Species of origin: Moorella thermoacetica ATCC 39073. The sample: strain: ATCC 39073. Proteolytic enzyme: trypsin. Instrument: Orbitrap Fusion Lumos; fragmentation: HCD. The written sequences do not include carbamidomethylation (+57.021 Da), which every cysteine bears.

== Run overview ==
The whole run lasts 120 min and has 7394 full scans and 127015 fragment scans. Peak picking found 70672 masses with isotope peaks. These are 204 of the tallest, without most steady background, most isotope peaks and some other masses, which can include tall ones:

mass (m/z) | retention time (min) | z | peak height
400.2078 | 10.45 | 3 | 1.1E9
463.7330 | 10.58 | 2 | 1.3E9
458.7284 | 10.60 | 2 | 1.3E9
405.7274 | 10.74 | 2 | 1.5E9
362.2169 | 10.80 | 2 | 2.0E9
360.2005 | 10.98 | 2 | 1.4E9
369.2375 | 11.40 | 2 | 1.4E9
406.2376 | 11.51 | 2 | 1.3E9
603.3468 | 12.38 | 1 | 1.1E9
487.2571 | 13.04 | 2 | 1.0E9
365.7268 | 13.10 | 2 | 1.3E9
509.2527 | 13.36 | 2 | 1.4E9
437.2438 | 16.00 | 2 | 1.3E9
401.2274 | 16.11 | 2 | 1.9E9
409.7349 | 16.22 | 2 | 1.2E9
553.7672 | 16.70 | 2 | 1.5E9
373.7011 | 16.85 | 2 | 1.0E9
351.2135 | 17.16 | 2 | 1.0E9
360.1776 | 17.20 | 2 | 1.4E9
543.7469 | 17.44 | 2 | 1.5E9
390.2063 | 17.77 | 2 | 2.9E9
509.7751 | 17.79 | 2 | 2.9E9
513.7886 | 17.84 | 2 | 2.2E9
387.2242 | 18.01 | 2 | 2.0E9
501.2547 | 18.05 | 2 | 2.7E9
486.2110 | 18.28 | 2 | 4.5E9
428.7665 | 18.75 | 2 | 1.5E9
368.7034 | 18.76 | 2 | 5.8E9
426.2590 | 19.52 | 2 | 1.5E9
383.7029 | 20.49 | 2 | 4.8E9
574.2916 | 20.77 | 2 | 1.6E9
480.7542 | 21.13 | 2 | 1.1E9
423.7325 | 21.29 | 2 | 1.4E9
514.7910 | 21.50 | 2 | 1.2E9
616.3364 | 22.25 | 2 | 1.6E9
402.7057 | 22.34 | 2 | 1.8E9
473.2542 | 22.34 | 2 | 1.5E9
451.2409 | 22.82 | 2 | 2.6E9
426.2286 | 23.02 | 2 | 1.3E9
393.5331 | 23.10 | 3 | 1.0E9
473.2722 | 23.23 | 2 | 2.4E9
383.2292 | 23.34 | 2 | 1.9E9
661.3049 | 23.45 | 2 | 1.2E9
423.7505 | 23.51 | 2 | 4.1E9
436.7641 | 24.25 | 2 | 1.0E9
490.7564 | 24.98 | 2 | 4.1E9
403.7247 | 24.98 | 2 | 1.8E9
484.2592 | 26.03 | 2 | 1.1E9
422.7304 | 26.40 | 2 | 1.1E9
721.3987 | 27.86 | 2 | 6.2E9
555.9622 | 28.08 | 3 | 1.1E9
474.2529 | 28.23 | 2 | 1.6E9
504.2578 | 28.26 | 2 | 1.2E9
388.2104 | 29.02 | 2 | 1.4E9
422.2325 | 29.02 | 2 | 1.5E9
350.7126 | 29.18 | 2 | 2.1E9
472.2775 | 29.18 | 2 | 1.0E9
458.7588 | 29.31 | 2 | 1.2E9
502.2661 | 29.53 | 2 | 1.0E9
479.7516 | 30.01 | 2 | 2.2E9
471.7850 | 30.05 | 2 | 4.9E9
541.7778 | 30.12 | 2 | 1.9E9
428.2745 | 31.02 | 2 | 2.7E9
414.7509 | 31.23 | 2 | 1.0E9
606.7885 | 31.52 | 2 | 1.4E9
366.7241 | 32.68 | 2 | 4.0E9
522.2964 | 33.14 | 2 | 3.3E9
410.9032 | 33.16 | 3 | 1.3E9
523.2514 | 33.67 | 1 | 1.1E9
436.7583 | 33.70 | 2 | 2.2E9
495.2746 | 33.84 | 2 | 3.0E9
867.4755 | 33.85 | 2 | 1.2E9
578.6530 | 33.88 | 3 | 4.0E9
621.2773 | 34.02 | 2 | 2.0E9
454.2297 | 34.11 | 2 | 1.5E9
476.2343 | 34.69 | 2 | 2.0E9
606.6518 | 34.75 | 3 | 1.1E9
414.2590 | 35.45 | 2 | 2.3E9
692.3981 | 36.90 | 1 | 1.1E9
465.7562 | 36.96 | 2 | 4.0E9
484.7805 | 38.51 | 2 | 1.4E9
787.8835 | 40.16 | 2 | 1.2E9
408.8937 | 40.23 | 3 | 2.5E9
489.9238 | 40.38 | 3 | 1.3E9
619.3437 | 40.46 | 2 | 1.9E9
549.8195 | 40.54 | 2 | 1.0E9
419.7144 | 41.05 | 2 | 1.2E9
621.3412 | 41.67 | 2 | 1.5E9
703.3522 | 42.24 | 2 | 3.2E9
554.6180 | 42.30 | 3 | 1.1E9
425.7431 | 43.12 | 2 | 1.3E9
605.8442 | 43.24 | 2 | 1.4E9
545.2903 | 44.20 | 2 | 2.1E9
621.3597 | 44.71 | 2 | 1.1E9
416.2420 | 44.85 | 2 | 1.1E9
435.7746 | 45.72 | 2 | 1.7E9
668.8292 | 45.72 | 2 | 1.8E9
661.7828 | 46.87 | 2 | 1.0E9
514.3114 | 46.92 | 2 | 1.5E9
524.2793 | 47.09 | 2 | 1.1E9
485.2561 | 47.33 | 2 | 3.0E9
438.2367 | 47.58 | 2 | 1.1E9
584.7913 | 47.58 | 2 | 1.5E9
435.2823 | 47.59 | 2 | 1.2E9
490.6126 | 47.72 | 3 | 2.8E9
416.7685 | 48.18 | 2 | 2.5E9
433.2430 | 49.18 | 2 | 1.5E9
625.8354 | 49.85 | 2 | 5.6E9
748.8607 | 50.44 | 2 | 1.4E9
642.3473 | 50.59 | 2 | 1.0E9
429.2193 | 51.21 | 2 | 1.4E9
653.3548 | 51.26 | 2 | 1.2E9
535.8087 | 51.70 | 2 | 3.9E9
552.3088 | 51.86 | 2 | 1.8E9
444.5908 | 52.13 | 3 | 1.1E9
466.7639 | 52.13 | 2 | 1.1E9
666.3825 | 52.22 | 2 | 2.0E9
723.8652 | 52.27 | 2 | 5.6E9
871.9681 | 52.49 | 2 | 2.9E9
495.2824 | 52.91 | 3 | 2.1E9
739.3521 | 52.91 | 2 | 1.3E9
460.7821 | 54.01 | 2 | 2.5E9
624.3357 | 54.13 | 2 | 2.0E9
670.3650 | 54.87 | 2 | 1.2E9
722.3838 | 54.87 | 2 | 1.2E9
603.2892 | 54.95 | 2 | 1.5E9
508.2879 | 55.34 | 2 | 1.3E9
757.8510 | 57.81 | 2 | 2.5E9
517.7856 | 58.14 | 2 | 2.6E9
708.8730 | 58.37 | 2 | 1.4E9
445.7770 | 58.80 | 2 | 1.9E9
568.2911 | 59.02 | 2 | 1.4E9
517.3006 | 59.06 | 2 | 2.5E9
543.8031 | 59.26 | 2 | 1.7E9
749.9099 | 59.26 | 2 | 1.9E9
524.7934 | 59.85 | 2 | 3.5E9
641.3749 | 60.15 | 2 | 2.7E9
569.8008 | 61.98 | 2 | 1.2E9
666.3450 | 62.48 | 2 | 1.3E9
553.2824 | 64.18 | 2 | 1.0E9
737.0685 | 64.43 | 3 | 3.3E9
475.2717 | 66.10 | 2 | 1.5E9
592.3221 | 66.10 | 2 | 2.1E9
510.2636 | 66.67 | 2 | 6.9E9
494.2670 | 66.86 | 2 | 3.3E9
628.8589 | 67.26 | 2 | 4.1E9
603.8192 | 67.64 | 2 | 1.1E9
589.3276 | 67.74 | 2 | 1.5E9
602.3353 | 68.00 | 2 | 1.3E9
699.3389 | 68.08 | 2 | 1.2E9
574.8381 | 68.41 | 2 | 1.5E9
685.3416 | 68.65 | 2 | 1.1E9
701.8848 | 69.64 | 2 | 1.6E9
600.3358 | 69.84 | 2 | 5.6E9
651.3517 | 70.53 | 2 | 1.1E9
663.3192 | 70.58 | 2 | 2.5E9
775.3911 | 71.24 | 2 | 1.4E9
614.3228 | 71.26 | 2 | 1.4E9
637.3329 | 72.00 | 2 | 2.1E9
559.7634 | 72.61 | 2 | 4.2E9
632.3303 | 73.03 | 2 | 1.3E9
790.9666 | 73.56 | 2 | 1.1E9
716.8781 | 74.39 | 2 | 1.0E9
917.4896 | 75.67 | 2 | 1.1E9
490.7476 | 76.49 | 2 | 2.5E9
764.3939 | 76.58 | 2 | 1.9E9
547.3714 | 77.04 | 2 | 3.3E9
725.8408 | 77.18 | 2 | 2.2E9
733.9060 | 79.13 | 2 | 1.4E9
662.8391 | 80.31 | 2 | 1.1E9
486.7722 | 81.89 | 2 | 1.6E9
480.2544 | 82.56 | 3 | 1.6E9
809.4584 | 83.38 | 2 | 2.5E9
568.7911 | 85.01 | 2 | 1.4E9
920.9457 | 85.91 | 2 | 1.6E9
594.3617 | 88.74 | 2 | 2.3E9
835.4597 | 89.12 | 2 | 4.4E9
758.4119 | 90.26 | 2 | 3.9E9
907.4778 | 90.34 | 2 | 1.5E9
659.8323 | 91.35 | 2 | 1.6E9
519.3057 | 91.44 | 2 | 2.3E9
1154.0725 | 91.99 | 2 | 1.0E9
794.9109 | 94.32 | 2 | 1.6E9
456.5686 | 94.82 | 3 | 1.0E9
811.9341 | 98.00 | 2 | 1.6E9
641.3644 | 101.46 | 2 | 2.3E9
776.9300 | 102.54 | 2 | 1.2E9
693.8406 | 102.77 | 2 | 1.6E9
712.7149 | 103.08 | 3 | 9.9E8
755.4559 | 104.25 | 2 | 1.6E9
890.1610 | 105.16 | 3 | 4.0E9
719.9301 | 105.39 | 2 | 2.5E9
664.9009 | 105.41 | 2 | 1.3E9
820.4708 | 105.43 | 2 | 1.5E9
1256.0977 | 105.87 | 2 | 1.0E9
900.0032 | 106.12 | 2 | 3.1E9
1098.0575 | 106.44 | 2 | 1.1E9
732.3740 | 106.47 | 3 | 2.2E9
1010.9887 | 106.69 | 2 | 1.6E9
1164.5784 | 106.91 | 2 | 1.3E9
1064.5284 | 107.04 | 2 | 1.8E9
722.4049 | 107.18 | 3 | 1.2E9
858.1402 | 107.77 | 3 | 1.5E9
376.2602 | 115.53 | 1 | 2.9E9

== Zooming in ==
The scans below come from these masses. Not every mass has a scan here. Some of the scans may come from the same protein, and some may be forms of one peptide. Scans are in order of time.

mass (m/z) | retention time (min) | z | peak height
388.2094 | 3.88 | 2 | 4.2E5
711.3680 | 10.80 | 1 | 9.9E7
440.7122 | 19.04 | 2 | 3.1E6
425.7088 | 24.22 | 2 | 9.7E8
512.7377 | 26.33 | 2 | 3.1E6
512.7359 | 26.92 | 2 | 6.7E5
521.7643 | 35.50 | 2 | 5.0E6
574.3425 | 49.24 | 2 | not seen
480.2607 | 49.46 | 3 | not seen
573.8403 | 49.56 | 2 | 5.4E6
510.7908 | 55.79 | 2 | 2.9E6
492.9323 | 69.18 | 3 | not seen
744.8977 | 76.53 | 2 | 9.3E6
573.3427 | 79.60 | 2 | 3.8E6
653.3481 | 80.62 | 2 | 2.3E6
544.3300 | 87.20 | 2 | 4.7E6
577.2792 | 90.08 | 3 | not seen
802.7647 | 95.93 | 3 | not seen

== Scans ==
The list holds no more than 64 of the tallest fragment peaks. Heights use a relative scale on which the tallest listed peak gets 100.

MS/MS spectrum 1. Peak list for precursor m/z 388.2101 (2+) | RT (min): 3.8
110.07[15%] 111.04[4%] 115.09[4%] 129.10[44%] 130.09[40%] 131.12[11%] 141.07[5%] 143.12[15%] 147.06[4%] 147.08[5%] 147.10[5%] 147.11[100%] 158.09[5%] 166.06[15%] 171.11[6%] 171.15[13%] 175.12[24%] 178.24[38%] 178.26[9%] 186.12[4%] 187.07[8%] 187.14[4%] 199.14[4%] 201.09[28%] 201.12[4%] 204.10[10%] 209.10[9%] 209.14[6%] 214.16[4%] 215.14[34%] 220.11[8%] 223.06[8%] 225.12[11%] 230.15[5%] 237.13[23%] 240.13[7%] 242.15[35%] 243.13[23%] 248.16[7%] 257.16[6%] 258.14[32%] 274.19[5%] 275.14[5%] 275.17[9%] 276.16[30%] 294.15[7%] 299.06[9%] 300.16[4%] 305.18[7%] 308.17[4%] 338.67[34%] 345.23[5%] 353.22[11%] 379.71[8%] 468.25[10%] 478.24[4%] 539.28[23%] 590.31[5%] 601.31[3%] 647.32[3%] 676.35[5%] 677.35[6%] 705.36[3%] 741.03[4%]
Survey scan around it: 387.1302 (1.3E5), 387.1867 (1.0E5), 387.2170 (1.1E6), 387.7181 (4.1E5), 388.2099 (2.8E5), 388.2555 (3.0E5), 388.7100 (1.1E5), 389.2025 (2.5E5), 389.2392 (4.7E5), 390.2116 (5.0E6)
Interpretation: VHAYGTK
Conf.: almost certain
From: NADH:flavin oxidoreductase/NADH oxidase (Moth_2056, Q2RGT7)
Peaks accounted for: 110.07: imm. H, 129.10: y1-H2O, 130.09: y1-NH3, 147.11: y1, 209.14: a2, 230.15: y2-H2O, 237.13: b2, 248.16: y2, 305.18: y3, 308.17: b3, 338.67: y6(2+), 468.25: y4, 539.28: y5, 676.35: y6

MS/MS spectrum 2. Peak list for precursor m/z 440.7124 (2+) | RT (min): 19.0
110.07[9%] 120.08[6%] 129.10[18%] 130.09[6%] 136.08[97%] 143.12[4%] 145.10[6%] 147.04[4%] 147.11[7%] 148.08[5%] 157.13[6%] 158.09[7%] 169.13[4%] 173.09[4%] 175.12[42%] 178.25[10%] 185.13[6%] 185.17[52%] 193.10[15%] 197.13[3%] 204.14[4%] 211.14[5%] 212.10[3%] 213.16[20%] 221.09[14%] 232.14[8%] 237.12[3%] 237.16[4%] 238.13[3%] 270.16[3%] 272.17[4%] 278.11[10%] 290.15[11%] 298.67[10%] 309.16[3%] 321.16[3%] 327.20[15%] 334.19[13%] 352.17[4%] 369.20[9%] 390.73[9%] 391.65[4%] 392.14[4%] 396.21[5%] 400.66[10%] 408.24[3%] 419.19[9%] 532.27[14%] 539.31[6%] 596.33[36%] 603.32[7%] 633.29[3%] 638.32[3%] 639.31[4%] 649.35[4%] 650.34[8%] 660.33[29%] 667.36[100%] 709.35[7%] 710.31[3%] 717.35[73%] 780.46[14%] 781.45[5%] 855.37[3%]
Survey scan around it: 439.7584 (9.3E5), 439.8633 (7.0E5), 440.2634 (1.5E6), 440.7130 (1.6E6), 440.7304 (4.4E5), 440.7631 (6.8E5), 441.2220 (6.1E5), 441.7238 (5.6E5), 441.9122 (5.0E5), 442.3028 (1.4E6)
Interpretation: YGGALEDR
Conf.: almost certain
From: NADH:flavin oxidoreductase/NADH oxidase (Moth_2056, Q2RGT7)
Peaks accounted for: 136.08: imm. Y, 158.09: y1-NH3, 175.12: y1, 193.10: a2, 221.09: b2, 278.11: b3, 290.15: y2, 419.19: y3, 532.27: y4, 603.32: y5, 660.33: y6, 717.35: y7

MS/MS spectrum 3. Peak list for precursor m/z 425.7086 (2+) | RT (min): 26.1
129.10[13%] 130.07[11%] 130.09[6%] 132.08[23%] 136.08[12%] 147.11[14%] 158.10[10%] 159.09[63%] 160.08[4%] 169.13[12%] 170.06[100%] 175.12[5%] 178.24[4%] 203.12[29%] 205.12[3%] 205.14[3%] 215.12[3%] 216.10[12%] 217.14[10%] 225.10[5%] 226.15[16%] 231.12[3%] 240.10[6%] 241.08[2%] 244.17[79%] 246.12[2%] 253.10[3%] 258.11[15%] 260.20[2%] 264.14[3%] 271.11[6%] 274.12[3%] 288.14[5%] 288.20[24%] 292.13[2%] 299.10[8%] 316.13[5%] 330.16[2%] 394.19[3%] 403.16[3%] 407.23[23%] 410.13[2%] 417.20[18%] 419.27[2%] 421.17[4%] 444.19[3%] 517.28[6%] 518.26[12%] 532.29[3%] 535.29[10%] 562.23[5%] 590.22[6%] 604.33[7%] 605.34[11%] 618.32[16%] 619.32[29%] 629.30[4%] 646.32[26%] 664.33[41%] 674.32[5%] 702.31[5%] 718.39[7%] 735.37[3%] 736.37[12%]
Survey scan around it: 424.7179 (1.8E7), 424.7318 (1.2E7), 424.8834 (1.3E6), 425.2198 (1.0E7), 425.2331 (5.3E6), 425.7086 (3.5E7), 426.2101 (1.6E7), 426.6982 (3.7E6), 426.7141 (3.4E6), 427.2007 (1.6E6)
Interpretation: unassigned

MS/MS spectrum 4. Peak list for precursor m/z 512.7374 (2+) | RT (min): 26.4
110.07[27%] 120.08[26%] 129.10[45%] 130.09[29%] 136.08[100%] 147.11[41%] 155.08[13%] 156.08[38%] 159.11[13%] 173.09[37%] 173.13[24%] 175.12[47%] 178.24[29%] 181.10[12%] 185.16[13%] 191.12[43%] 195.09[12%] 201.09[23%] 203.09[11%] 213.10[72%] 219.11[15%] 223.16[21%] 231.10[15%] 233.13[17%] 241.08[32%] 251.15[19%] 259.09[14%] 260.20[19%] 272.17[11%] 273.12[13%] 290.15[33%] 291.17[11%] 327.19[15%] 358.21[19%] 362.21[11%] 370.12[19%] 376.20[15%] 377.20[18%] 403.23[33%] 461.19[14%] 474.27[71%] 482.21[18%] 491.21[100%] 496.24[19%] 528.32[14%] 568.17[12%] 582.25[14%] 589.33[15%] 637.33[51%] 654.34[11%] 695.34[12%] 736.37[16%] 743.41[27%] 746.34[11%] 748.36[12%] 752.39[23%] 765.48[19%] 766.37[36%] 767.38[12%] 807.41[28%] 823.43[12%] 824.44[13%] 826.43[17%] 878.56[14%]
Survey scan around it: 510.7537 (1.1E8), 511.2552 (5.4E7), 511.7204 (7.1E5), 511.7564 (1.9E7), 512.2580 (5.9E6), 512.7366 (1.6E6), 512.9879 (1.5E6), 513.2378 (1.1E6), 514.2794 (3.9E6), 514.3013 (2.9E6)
Interpretation: EEEYAIDR
Conf.: highly likely
From: NADH:flavin oxidoreductase/NADH oxidase (Moth_2056, Q2RGT7)
Peaks accounted for: 136.08: imm. Y, 175.12: y1, 231.10: a2, 241.08: b2-H2O, 259.09: b2, 273.12: y2-NH3, 290.15: y2, 370.12: b3-H2O, 403.23: y3, 474.27: y4, 637.33: y5

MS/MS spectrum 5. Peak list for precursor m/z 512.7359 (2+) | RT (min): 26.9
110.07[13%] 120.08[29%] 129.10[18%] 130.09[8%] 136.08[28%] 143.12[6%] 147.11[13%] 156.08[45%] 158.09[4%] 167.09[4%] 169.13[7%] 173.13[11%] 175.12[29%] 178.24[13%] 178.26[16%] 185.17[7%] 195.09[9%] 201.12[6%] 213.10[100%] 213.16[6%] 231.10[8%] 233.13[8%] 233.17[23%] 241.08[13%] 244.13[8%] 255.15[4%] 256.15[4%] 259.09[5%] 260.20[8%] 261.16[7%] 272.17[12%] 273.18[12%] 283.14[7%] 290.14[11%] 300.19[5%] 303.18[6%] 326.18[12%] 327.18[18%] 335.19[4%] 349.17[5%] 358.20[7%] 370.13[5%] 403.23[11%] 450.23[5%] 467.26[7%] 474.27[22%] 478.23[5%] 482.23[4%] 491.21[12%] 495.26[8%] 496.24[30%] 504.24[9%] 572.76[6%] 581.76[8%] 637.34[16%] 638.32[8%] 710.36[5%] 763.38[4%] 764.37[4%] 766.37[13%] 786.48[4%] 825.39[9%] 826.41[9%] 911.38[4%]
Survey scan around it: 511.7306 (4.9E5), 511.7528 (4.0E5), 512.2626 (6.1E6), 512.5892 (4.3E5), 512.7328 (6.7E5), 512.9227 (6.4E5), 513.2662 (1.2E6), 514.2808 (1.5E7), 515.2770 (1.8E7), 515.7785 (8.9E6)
Same precursor as scan 4 and at about the same time. Recurring here: that scan's b2, y1, y2, y3, y4 and y5.
Interpretation: EEEYAIDR
Conf.: almost certain
From: NADH:flavin oxidoreductase/NADH oxidase (Moth_2056, Q2RGT7)
Peaks accounted for: 136.08: imm. Y, 158.09: y1-NH3, 175.12: y1, 231.10: a2, 241.08: b2-H2O, 259.09: b2, 290.14: y2, 370.13: b3-H2O, 403.23: y3, 474.27: y4, 637.34: y5, 766.37: y6

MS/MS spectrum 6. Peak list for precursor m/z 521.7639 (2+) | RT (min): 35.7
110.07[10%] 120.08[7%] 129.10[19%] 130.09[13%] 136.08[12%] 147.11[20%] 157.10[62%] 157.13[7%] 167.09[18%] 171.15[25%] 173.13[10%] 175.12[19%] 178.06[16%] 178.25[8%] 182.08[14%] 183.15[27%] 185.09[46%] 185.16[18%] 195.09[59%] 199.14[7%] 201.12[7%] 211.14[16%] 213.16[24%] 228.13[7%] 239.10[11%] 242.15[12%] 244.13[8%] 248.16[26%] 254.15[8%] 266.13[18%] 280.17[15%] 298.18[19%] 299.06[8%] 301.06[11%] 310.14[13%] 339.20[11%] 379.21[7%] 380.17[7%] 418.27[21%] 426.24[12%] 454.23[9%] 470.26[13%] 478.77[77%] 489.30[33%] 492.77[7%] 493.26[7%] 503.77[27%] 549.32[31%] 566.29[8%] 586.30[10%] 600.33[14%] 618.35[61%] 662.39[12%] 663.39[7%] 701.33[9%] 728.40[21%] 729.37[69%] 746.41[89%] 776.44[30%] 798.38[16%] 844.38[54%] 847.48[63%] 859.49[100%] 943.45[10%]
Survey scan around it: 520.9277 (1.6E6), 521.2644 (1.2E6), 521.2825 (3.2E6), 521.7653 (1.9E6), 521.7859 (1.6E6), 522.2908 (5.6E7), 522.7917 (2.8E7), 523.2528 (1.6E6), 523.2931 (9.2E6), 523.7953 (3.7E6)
Interpretation: VVDYYVER
Conf.: highly likely
From: NADH:flavin oxidoreductase/NADH oxidase (Moth_2056, Q2RGT7)
Peaks accounted for: 136.08: imm. Y, 171.15: a2, 175.12: y1, 199.14: b2, 566.29: y4, 844.38: y6, 943.45: y7
Apparently also in the isolation window: SPLQEAGLTK [z=2] - 147.11: y1, 185.09: b2, 248.16: y2, 298.18: b3, 418.27: y4, 426.24: b4, 489.30: y5, 618.35: y6, 746.41: y7, 859.49: y8

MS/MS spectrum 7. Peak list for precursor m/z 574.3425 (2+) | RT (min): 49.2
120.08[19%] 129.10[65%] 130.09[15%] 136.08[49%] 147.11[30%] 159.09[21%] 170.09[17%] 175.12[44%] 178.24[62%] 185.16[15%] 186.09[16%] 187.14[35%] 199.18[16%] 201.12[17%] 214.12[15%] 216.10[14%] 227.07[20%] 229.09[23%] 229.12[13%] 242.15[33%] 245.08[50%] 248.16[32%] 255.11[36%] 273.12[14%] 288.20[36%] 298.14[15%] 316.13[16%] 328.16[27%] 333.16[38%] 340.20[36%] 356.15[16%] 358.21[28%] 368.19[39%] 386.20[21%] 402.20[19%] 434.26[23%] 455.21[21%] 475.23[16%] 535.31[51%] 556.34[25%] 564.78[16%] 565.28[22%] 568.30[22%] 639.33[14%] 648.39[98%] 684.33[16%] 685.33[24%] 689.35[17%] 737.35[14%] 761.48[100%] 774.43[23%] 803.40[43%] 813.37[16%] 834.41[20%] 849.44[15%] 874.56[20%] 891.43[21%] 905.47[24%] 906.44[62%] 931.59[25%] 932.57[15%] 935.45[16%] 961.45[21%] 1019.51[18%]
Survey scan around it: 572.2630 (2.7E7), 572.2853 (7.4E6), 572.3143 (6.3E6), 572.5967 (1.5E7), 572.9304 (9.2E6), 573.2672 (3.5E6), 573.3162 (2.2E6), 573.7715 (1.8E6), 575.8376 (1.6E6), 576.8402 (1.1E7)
Interpretation: GGTGLIITSVTK isolated at M+1
Conf.: almost certain
From: NADH:flavin oxidoreductase/NADH oxidase (Moth_2056, Q2RGT7)
Peaks accounted for: 129.10: y1-H2O, 130.09: y1-NH3, 147.11: y1, 216.10: b3, 248.16: y2, 255.11: b4-H2O, 273.12: b4, 358.21: a5, 368.19: b5-H2O, 386.20: b5, 434.26: y4, 535.31: y5, 648.39: y6, 761.48: y7, 874.56: y8, 931.59: y9

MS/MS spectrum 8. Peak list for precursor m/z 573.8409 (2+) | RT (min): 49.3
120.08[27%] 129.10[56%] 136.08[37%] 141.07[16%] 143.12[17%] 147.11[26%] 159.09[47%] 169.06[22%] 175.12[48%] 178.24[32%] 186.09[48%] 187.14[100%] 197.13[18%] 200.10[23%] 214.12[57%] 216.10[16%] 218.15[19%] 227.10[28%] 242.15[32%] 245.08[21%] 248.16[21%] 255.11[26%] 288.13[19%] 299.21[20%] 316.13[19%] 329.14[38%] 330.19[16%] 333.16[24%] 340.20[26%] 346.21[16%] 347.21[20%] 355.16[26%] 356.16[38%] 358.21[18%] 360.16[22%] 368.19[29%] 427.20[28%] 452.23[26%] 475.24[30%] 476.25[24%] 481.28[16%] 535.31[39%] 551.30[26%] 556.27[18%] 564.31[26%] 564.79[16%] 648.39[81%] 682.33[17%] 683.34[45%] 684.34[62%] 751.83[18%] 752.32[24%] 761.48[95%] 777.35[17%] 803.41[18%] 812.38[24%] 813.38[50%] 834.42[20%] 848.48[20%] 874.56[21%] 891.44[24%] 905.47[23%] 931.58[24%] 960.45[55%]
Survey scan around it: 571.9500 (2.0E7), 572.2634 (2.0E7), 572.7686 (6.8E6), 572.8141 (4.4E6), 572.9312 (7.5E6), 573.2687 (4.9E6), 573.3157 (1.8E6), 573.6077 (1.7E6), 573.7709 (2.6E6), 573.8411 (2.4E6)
Interpretation: GGTGLIITSVTK
Conf.: almost certain
From: NADH:flavin oxidoreductase/NADH oxidase (Moth_2056, Q2RGT7)
Peaks accounted for: 129.10: y1-H2O, 147.11: y1, 216.10: b3, 248.16: y2, 255.11: b4-H2O, 368.19: b5-H2O, 535.31: y5, 648.39: y6, 761.48: y7, 874.56: y8, 931.58: y9

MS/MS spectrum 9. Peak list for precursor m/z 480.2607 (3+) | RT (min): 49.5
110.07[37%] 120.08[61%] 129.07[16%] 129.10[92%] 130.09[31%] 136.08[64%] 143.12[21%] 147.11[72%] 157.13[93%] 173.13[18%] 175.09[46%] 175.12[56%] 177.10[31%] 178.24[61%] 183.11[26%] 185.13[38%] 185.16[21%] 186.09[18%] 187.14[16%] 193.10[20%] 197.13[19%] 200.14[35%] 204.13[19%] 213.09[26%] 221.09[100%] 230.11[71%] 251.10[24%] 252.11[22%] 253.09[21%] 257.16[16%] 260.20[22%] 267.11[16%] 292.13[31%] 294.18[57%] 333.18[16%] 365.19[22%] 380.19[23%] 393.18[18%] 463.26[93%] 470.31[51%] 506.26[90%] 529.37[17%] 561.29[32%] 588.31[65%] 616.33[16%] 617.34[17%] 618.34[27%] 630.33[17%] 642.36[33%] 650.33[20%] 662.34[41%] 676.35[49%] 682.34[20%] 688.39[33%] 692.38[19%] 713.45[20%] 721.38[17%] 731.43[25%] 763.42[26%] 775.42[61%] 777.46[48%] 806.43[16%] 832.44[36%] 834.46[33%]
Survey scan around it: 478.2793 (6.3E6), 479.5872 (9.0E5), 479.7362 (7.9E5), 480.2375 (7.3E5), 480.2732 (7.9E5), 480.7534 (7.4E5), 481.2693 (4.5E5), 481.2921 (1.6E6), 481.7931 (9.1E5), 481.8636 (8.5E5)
Interpretation: LGGHVVEAAVPDFK
Conf.: almost certain
From: NADH:flavin oxidoreductase/NADH oxidase (Moth_2056, Q2RGT7)
Peaks accounted for: 110.07: imm. H, 120.08: imm. F, 129.10: y1-H2O, 130.09: y1-NH3, 143.12: a2, 147.11: y1, 200.14: a3, 252.11: GGH internal, 294.18: y2, 365.19: b4, 506.26: y4, 588.31: y5-NH3, 692.38: b7, 763.42: b8, 834.46: b9
Apparently also in the isolation window: ALLTLDGEK [z=2] - 185.13: b2, 333.18: y3, 561.29: y5, 662.34: y6, 775.42: y7

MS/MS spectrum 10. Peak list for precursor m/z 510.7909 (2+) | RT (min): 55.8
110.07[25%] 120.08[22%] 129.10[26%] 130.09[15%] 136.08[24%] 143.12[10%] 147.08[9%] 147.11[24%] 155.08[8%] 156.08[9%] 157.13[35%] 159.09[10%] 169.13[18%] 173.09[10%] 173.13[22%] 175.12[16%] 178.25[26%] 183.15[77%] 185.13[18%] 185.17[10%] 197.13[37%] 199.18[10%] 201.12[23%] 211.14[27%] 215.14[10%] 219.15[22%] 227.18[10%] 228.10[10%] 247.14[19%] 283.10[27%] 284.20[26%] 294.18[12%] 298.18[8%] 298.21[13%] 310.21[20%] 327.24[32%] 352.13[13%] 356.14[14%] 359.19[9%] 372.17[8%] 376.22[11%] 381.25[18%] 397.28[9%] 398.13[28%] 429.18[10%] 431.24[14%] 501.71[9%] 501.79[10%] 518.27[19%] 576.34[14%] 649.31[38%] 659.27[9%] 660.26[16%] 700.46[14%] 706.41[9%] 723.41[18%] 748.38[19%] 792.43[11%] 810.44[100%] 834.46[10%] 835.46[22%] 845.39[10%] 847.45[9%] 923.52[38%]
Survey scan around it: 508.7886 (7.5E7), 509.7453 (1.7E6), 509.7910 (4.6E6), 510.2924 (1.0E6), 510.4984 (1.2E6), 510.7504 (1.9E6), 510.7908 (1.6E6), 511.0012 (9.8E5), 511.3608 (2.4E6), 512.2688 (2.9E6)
Interpretation: PLSFSLQTK
Conf.: almost certain
From: Probable cell division protein WhiA (whiA, Q2RLU4)
Peaks accounted for: 120.08: imm. F, 129.10: y1-H2O, 130.09: y1-NH3, 147.11: y1, 183.15: a2, 211.14: b2, 298.18: b3, 359.19: y3-NH3, 376.22: y3, 501.79: parent-H2O(2+), 576.34: y5, 723.41: y6, 792.43: y7-H2O, 810.44: y7, 923.52: y8

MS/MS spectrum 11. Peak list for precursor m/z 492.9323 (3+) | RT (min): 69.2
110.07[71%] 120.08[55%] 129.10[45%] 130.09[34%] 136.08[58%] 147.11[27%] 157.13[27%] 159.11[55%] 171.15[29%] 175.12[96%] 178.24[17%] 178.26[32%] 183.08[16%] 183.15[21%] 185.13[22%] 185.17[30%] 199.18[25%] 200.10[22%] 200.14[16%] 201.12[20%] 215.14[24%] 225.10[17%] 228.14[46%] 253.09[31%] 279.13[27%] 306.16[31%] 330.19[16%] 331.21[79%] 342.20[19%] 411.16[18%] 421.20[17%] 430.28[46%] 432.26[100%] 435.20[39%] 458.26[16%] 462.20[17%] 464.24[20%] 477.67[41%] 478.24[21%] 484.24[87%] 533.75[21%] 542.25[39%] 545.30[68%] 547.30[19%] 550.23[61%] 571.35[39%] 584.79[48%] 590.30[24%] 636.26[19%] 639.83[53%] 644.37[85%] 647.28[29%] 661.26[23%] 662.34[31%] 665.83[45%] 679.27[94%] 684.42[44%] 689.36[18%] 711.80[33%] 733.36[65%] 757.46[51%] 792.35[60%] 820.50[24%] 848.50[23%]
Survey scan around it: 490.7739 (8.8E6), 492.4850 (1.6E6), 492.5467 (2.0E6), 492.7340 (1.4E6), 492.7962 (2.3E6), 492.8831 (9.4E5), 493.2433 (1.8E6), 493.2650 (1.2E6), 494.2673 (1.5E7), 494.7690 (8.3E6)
Interpretation: no peptide assigned
Some peaks fit a peptide that may have been co-isolated: TKDLLLLEDEMR [z=3] - 175.12: y1, 306.16: y2, 435.20: y3, 458.26: b4, 550.23: y4, 571.35: b5, 679.27: y5, 684.42: b6, 792.35: y6

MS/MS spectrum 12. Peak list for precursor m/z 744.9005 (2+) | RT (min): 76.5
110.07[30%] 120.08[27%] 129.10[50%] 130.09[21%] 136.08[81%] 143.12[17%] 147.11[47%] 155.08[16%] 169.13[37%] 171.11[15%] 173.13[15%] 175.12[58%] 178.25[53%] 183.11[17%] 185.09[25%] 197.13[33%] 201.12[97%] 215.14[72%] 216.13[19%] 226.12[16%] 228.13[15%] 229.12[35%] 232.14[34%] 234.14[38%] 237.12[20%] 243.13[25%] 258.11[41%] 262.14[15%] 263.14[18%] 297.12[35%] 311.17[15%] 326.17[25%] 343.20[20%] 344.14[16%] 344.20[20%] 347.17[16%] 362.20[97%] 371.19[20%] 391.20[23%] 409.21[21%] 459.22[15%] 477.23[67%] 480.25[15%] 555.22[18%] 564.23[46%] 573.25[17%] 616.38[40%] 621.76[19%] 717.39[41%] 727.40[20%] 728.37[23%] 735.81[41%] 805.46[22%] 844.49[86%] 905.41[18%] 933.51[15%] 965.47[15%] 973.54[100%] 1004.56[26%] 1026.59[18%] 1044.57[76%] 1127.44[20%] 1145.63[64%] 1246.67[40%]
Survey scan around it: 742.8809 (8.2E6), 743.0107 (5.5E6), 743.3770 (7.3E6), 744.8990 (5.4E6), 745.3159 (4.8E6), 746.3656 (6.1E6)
Interpretation: ELTTAEVETLVQR
Conf.: almost certain
From: NADH:flavin oxidoreductase/NADH oxidase (Moth_2056, Q2RGT7)
Peaks accounted for: 175.12: y1, 215.14: a2, 243.13: b2, 326.17: b3-H2O, 616.38: y5, 844.49: y7, 973.54: y8, 1044.57: y9, 1145.63: y10, 1246.67: y11

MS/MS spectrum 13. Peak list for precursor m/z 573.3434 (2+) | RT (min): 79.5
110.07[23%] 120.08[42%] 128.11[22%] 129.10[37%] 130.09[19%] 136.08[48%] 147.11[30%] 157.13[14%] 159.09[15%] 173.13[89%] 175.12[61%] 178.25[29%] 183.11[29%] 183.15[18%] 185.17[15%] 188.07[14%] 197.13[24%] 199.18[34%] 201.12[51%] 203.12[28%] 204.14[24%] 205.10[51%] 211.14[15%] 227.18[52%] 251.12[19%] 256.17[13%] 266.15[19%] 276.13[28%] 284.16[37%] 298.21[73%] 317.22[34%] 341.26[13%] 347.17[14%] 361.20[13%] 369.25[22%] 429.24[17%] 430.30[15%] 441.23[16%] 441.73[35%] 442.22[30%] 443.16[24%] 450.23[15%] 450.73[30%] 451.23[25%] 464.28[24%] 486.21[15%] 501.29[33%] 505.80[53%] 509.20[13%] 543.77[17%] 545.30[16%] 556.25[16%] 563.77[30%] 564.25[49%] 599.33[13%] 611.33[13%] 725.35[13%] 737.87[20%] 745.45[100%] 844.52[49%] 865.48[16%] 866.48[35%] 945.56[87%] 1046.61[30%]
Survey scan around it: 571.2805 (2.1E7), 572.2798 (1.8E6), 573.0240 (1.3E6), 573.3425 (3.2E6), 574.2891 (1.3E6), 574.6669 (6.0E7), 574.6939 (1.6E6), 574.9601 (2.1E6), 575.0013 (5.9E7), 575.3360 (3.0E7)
Interpretation: VTTVSDLLLGK
Conf.: almost certain
From: NADH:flavin oxidoreductase/NADH oxidase (Moth_2056, Q2RGT7)
Peaks accounted for: 129.10: y1-H2O, 130.09: y1-NH3, 147.11: y1, 173.13: a2, 183.11: b2-H2O, 201.12: b2, 204.14: y2, 284.16: b3-H2O, 317.22: y3, 429.24: SDLL internal, 430.30: y4, 464.28: y9-H2O(2+), 745.45: y7, 844.52: y8, 945.56: y9, 1046.61: y10

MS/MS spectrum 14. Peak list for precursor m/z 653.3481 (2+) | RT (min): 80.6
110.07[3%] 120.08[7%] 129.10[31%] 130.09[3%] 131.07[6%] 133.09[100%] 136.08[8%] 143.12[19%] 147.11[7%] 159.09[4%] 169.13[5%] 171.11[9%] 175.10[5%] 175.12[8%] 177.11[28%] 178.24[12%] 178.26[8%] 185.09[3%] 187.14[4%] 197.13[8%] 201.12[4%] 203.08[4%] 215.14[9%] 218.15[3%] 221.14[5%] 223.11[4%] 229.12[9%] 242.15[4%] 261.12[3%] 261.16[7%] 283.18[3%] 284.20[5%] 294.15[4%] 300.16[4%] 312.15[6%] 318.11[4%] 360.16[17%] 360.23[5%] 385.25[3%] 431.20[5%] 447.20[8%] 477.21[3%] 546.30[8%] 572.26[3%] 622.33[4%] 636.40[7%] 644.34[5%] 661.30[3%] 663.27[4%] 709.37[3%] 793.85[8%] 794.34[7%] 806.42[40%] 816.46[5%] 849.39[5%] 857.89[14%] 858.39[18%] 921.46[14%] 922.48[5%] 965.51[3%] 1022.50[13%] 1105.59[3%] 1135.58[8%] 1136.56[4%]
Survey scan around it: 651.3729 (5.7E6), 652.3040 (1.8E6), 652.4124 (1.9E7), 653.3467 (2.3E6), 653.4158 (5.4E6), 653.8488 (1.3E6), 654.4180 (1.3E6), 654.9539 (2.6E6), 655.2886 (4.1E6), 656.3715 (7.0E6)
Interpretation: GLLTDPYWVNK
Conf.: almost certain
From: NADH:flavin oxidoreductase/NADH oxidase (Moth_2056, Q2RGT7)
Peaks accounted for: 129.10: y1-H2O, 130.09: y1-NH3, 136.08: imm. Y, 143.12: a2, 147.11: y1, 159.09: imm. W, 171.11: b2, 261.16: y2, 284.20: b3, 360.23: y3, 385.25: b4, 447.20: PYW internal, 644.34: parent-H2O(2+), 709.37: y5, 806.42: y6, 1022.50: y8, 1135.58: y9

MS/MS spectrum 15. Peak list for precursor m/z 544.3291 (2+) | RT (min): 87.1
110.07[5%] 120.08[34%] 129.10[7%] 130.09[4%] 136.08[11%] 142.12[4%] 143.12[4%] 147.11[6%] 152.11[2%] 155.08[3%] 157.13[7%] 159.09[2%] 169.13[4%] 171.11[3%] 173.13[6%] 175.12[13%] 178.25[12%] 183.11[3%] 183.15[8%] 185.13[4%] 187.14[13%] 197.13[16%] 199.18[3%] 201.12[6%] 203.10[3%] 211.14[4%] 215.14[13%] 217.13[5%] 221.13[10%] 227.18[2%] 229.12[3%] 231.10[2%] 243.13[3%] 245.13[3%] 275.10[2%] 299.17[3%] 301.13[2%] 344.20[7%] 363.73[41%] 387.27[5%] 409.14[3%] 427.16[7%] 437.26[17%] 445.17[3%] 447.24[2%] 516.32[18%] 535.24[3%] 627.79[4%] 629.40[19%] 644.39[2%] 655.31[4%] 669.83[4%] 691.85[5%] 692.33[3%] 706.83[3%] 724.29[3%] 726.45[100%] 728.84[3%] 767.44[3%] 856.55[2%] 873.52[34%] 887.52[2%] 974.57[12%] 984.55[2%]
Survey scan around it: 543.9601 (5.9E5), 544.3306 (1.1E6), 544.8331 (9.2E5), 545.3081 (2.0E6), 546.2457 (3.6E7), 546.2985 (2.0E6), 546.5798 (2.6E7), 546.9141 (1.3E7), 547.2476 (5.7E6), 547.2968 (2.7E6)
Interpretation: LTFPIEIVR
Conf.: almost certain
From: NADH:flavin oxidoreductase/NADH oxidase (Moth_2056, Q2RGT7)
Peaks accounted for: 120.08: imm. F, 175.12: y1, 183.15: PI-CO internal, 187.14: a2, 197.13: b2-H2O, 211.14: PI internal, 215.14: b2, 217.13: FP-CO internal, 243.13: IE internal, 245.13: FP internal, 344.20: b3-H2O, 363.73: y6(2+), 387.27: y3, 437.26: y7(2+), 516.32: y4, 629.40: y5, 726.45: y6, 873.52: y7, 974.57: y8

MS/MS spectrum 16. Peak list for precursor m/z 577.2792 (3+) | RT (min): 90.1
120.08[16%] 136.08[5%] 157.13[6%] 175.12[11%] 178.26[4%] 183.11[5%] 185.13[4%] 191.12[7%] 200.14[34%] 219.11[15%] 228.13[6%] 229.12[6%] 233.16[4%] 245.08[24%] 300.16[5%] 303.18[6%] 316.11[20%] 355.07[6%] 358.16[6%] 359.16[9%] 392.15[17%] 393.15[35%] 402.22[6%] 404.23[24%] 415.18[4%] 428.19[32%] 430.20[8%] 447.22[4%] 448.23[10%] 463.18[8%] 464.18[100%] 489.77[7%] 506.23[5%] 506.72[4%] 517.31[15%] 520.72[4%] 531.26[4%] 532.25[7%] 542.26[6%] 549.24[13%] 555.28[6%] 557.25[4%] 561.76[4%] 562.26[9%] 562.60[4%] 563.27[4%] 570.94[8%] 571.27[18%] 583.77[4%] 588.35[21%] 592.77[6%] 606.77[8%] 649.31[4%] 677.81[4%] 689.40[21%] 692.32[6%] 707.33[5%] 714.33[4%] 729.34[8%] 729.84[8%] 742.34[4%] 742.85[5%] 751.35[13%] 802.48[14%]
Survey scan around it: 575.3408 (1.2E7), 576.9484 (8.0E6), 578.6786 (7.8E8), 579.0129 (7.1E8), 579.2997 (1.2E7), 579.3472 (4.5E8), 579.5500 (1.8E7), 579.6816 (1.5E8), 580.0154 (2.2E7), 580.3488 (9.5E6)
Interpretation: none found

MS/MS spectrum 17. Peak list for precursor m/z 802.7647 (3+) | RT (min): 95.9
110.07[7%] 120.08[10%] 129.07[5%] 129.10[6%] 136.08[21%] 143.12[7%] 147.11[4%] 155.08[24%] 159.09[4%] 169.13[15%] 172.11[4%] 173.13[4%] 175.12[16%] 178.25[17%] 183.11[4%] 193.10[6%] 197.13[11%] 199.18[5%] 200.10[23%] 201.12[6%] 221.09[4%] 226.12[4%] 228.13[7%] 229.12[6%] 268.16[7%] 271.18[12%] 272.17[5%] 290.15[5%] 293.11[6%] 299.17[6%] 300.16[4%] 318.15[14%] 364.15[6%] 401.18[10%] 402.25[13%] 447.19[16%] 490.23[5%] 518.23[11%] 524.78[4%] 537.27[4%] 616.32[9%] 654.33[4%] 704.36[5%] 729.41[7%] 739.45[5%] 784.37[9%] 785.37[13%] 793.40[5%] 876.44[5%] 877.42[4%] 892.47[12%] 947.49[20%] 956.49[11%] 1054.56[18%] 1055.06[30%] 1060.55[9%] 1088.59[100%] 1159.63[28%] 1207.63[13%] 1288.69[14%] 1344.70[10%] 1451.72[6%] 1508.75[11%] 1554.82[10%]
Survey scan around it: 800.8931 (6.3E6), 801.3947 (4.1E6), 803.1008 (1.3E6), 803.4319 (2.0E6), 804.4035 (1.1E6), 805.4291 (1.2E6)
Interpretation: AGAVPVATANPLHFIATAGELTER
Conf.: almost certain
From: NADH:flavin oxidoreductase/NADH oxidase (Moth_2056, Q2RGT7)
Peaks accounted for: 110.07: imm. H, 120.08: imm. F, 129.07: b2, 172.11: a3, 175.12: y1, 200.10: b3, 228.13: GAV internal, 268.16: AVP internal, 271.18: a4, 299.17: b4, 300.16: GEL internal, 704.36: y6, 876.44: y8, 947.49: y9, 956.49: y18(2+), 1054.56: y20(2+), 1055.06: y20(2+) isotope, 1060.55: y10, 1159.63: y23-NH3(2+), 1207.63: y11, 1344.70: y12, 1554.82: y14

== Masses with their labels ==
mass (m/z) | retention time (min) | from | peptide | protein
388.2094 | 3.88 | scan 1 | VHAYGTK | NADH:flavin oxidoreductase/NADH oxidase (Q2RGT7)
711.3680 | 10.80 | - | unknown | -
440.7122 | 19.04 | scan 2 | YGGALEDR | NADH:flavin oxidoreductase/NADH oxidase (Q2RGT7)
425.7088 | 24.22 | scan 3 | unknown | -
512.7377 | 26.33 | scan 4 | EEEYAIDR | NADH:flavin oxidoreductase/NADH oxidase (Q2RGT7)
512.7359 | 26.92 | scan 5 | EEEYAIDR | NADH:flavin oxidoreductase/NADH oxidase (Q2RGT7)
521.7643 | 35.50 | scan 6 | VVDYYVER | NADH:flavin oxidoreductase/NADH oxidase (Q2RGT7)
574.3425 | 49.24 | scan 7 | GGTGLIITSVTK isolated at M+1 | NADH:flavin oxidoreductase/NADH oxidase (Q2RGT7)
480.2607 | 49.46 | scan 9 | LGGHVVEAAVPDFK | NADH:flavin oxidoreductase/NADH oxidase (Q2RGT7)
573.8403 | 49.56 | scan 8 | GGTGLIITSVTK | NADH:flavin oxidoreductase/NADH oxidase (Q2RGT7)
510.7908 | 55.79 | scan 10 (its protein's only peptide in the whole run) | PLSFSLQTK | whiA (rests on one peptide)
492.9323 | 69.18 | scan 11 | unknown | -
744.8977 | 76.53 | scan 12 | ELTTAEVETLVQR | NADH:flavin oxidoreductase/NADH oxidase (Q2RGT7)
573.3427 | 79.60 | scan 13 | VTTVSDLLLGK | NADH:flavin oxidoreductase/NADH oxidase (Q2RGT7)
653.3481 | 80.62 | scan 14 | GLLTDPYWVNK | NADH:flavin oxidoreductase/NADH oxidase (Q2RGT7)
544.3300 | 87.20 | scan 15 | LTFPIEIVR | NADH:flavin oxidoreductase/NADH oxidase (Q2RGT7)
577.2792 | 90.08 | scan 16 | unknown | -
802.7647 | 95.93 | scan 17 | AGAVPVATANPLHFIATAGELTER | NADH:flavin oxidoreductase/NADH oxidase (Q2RGT7)

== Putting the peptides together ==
- Scans 1, 2, 4, 5, 6, 7, 8, 9, 12, 13, 14, 15 and 17: 11 peptides of NADH:flavin oxidoreductase/NADH oxidase (Moth_2056, Q2RGT7). These scans cover residues 44-51, 54-65, 75-105, 145-157, 199-215, 343-353, 393-400, 439-452 and 513-523 of its 668 residues.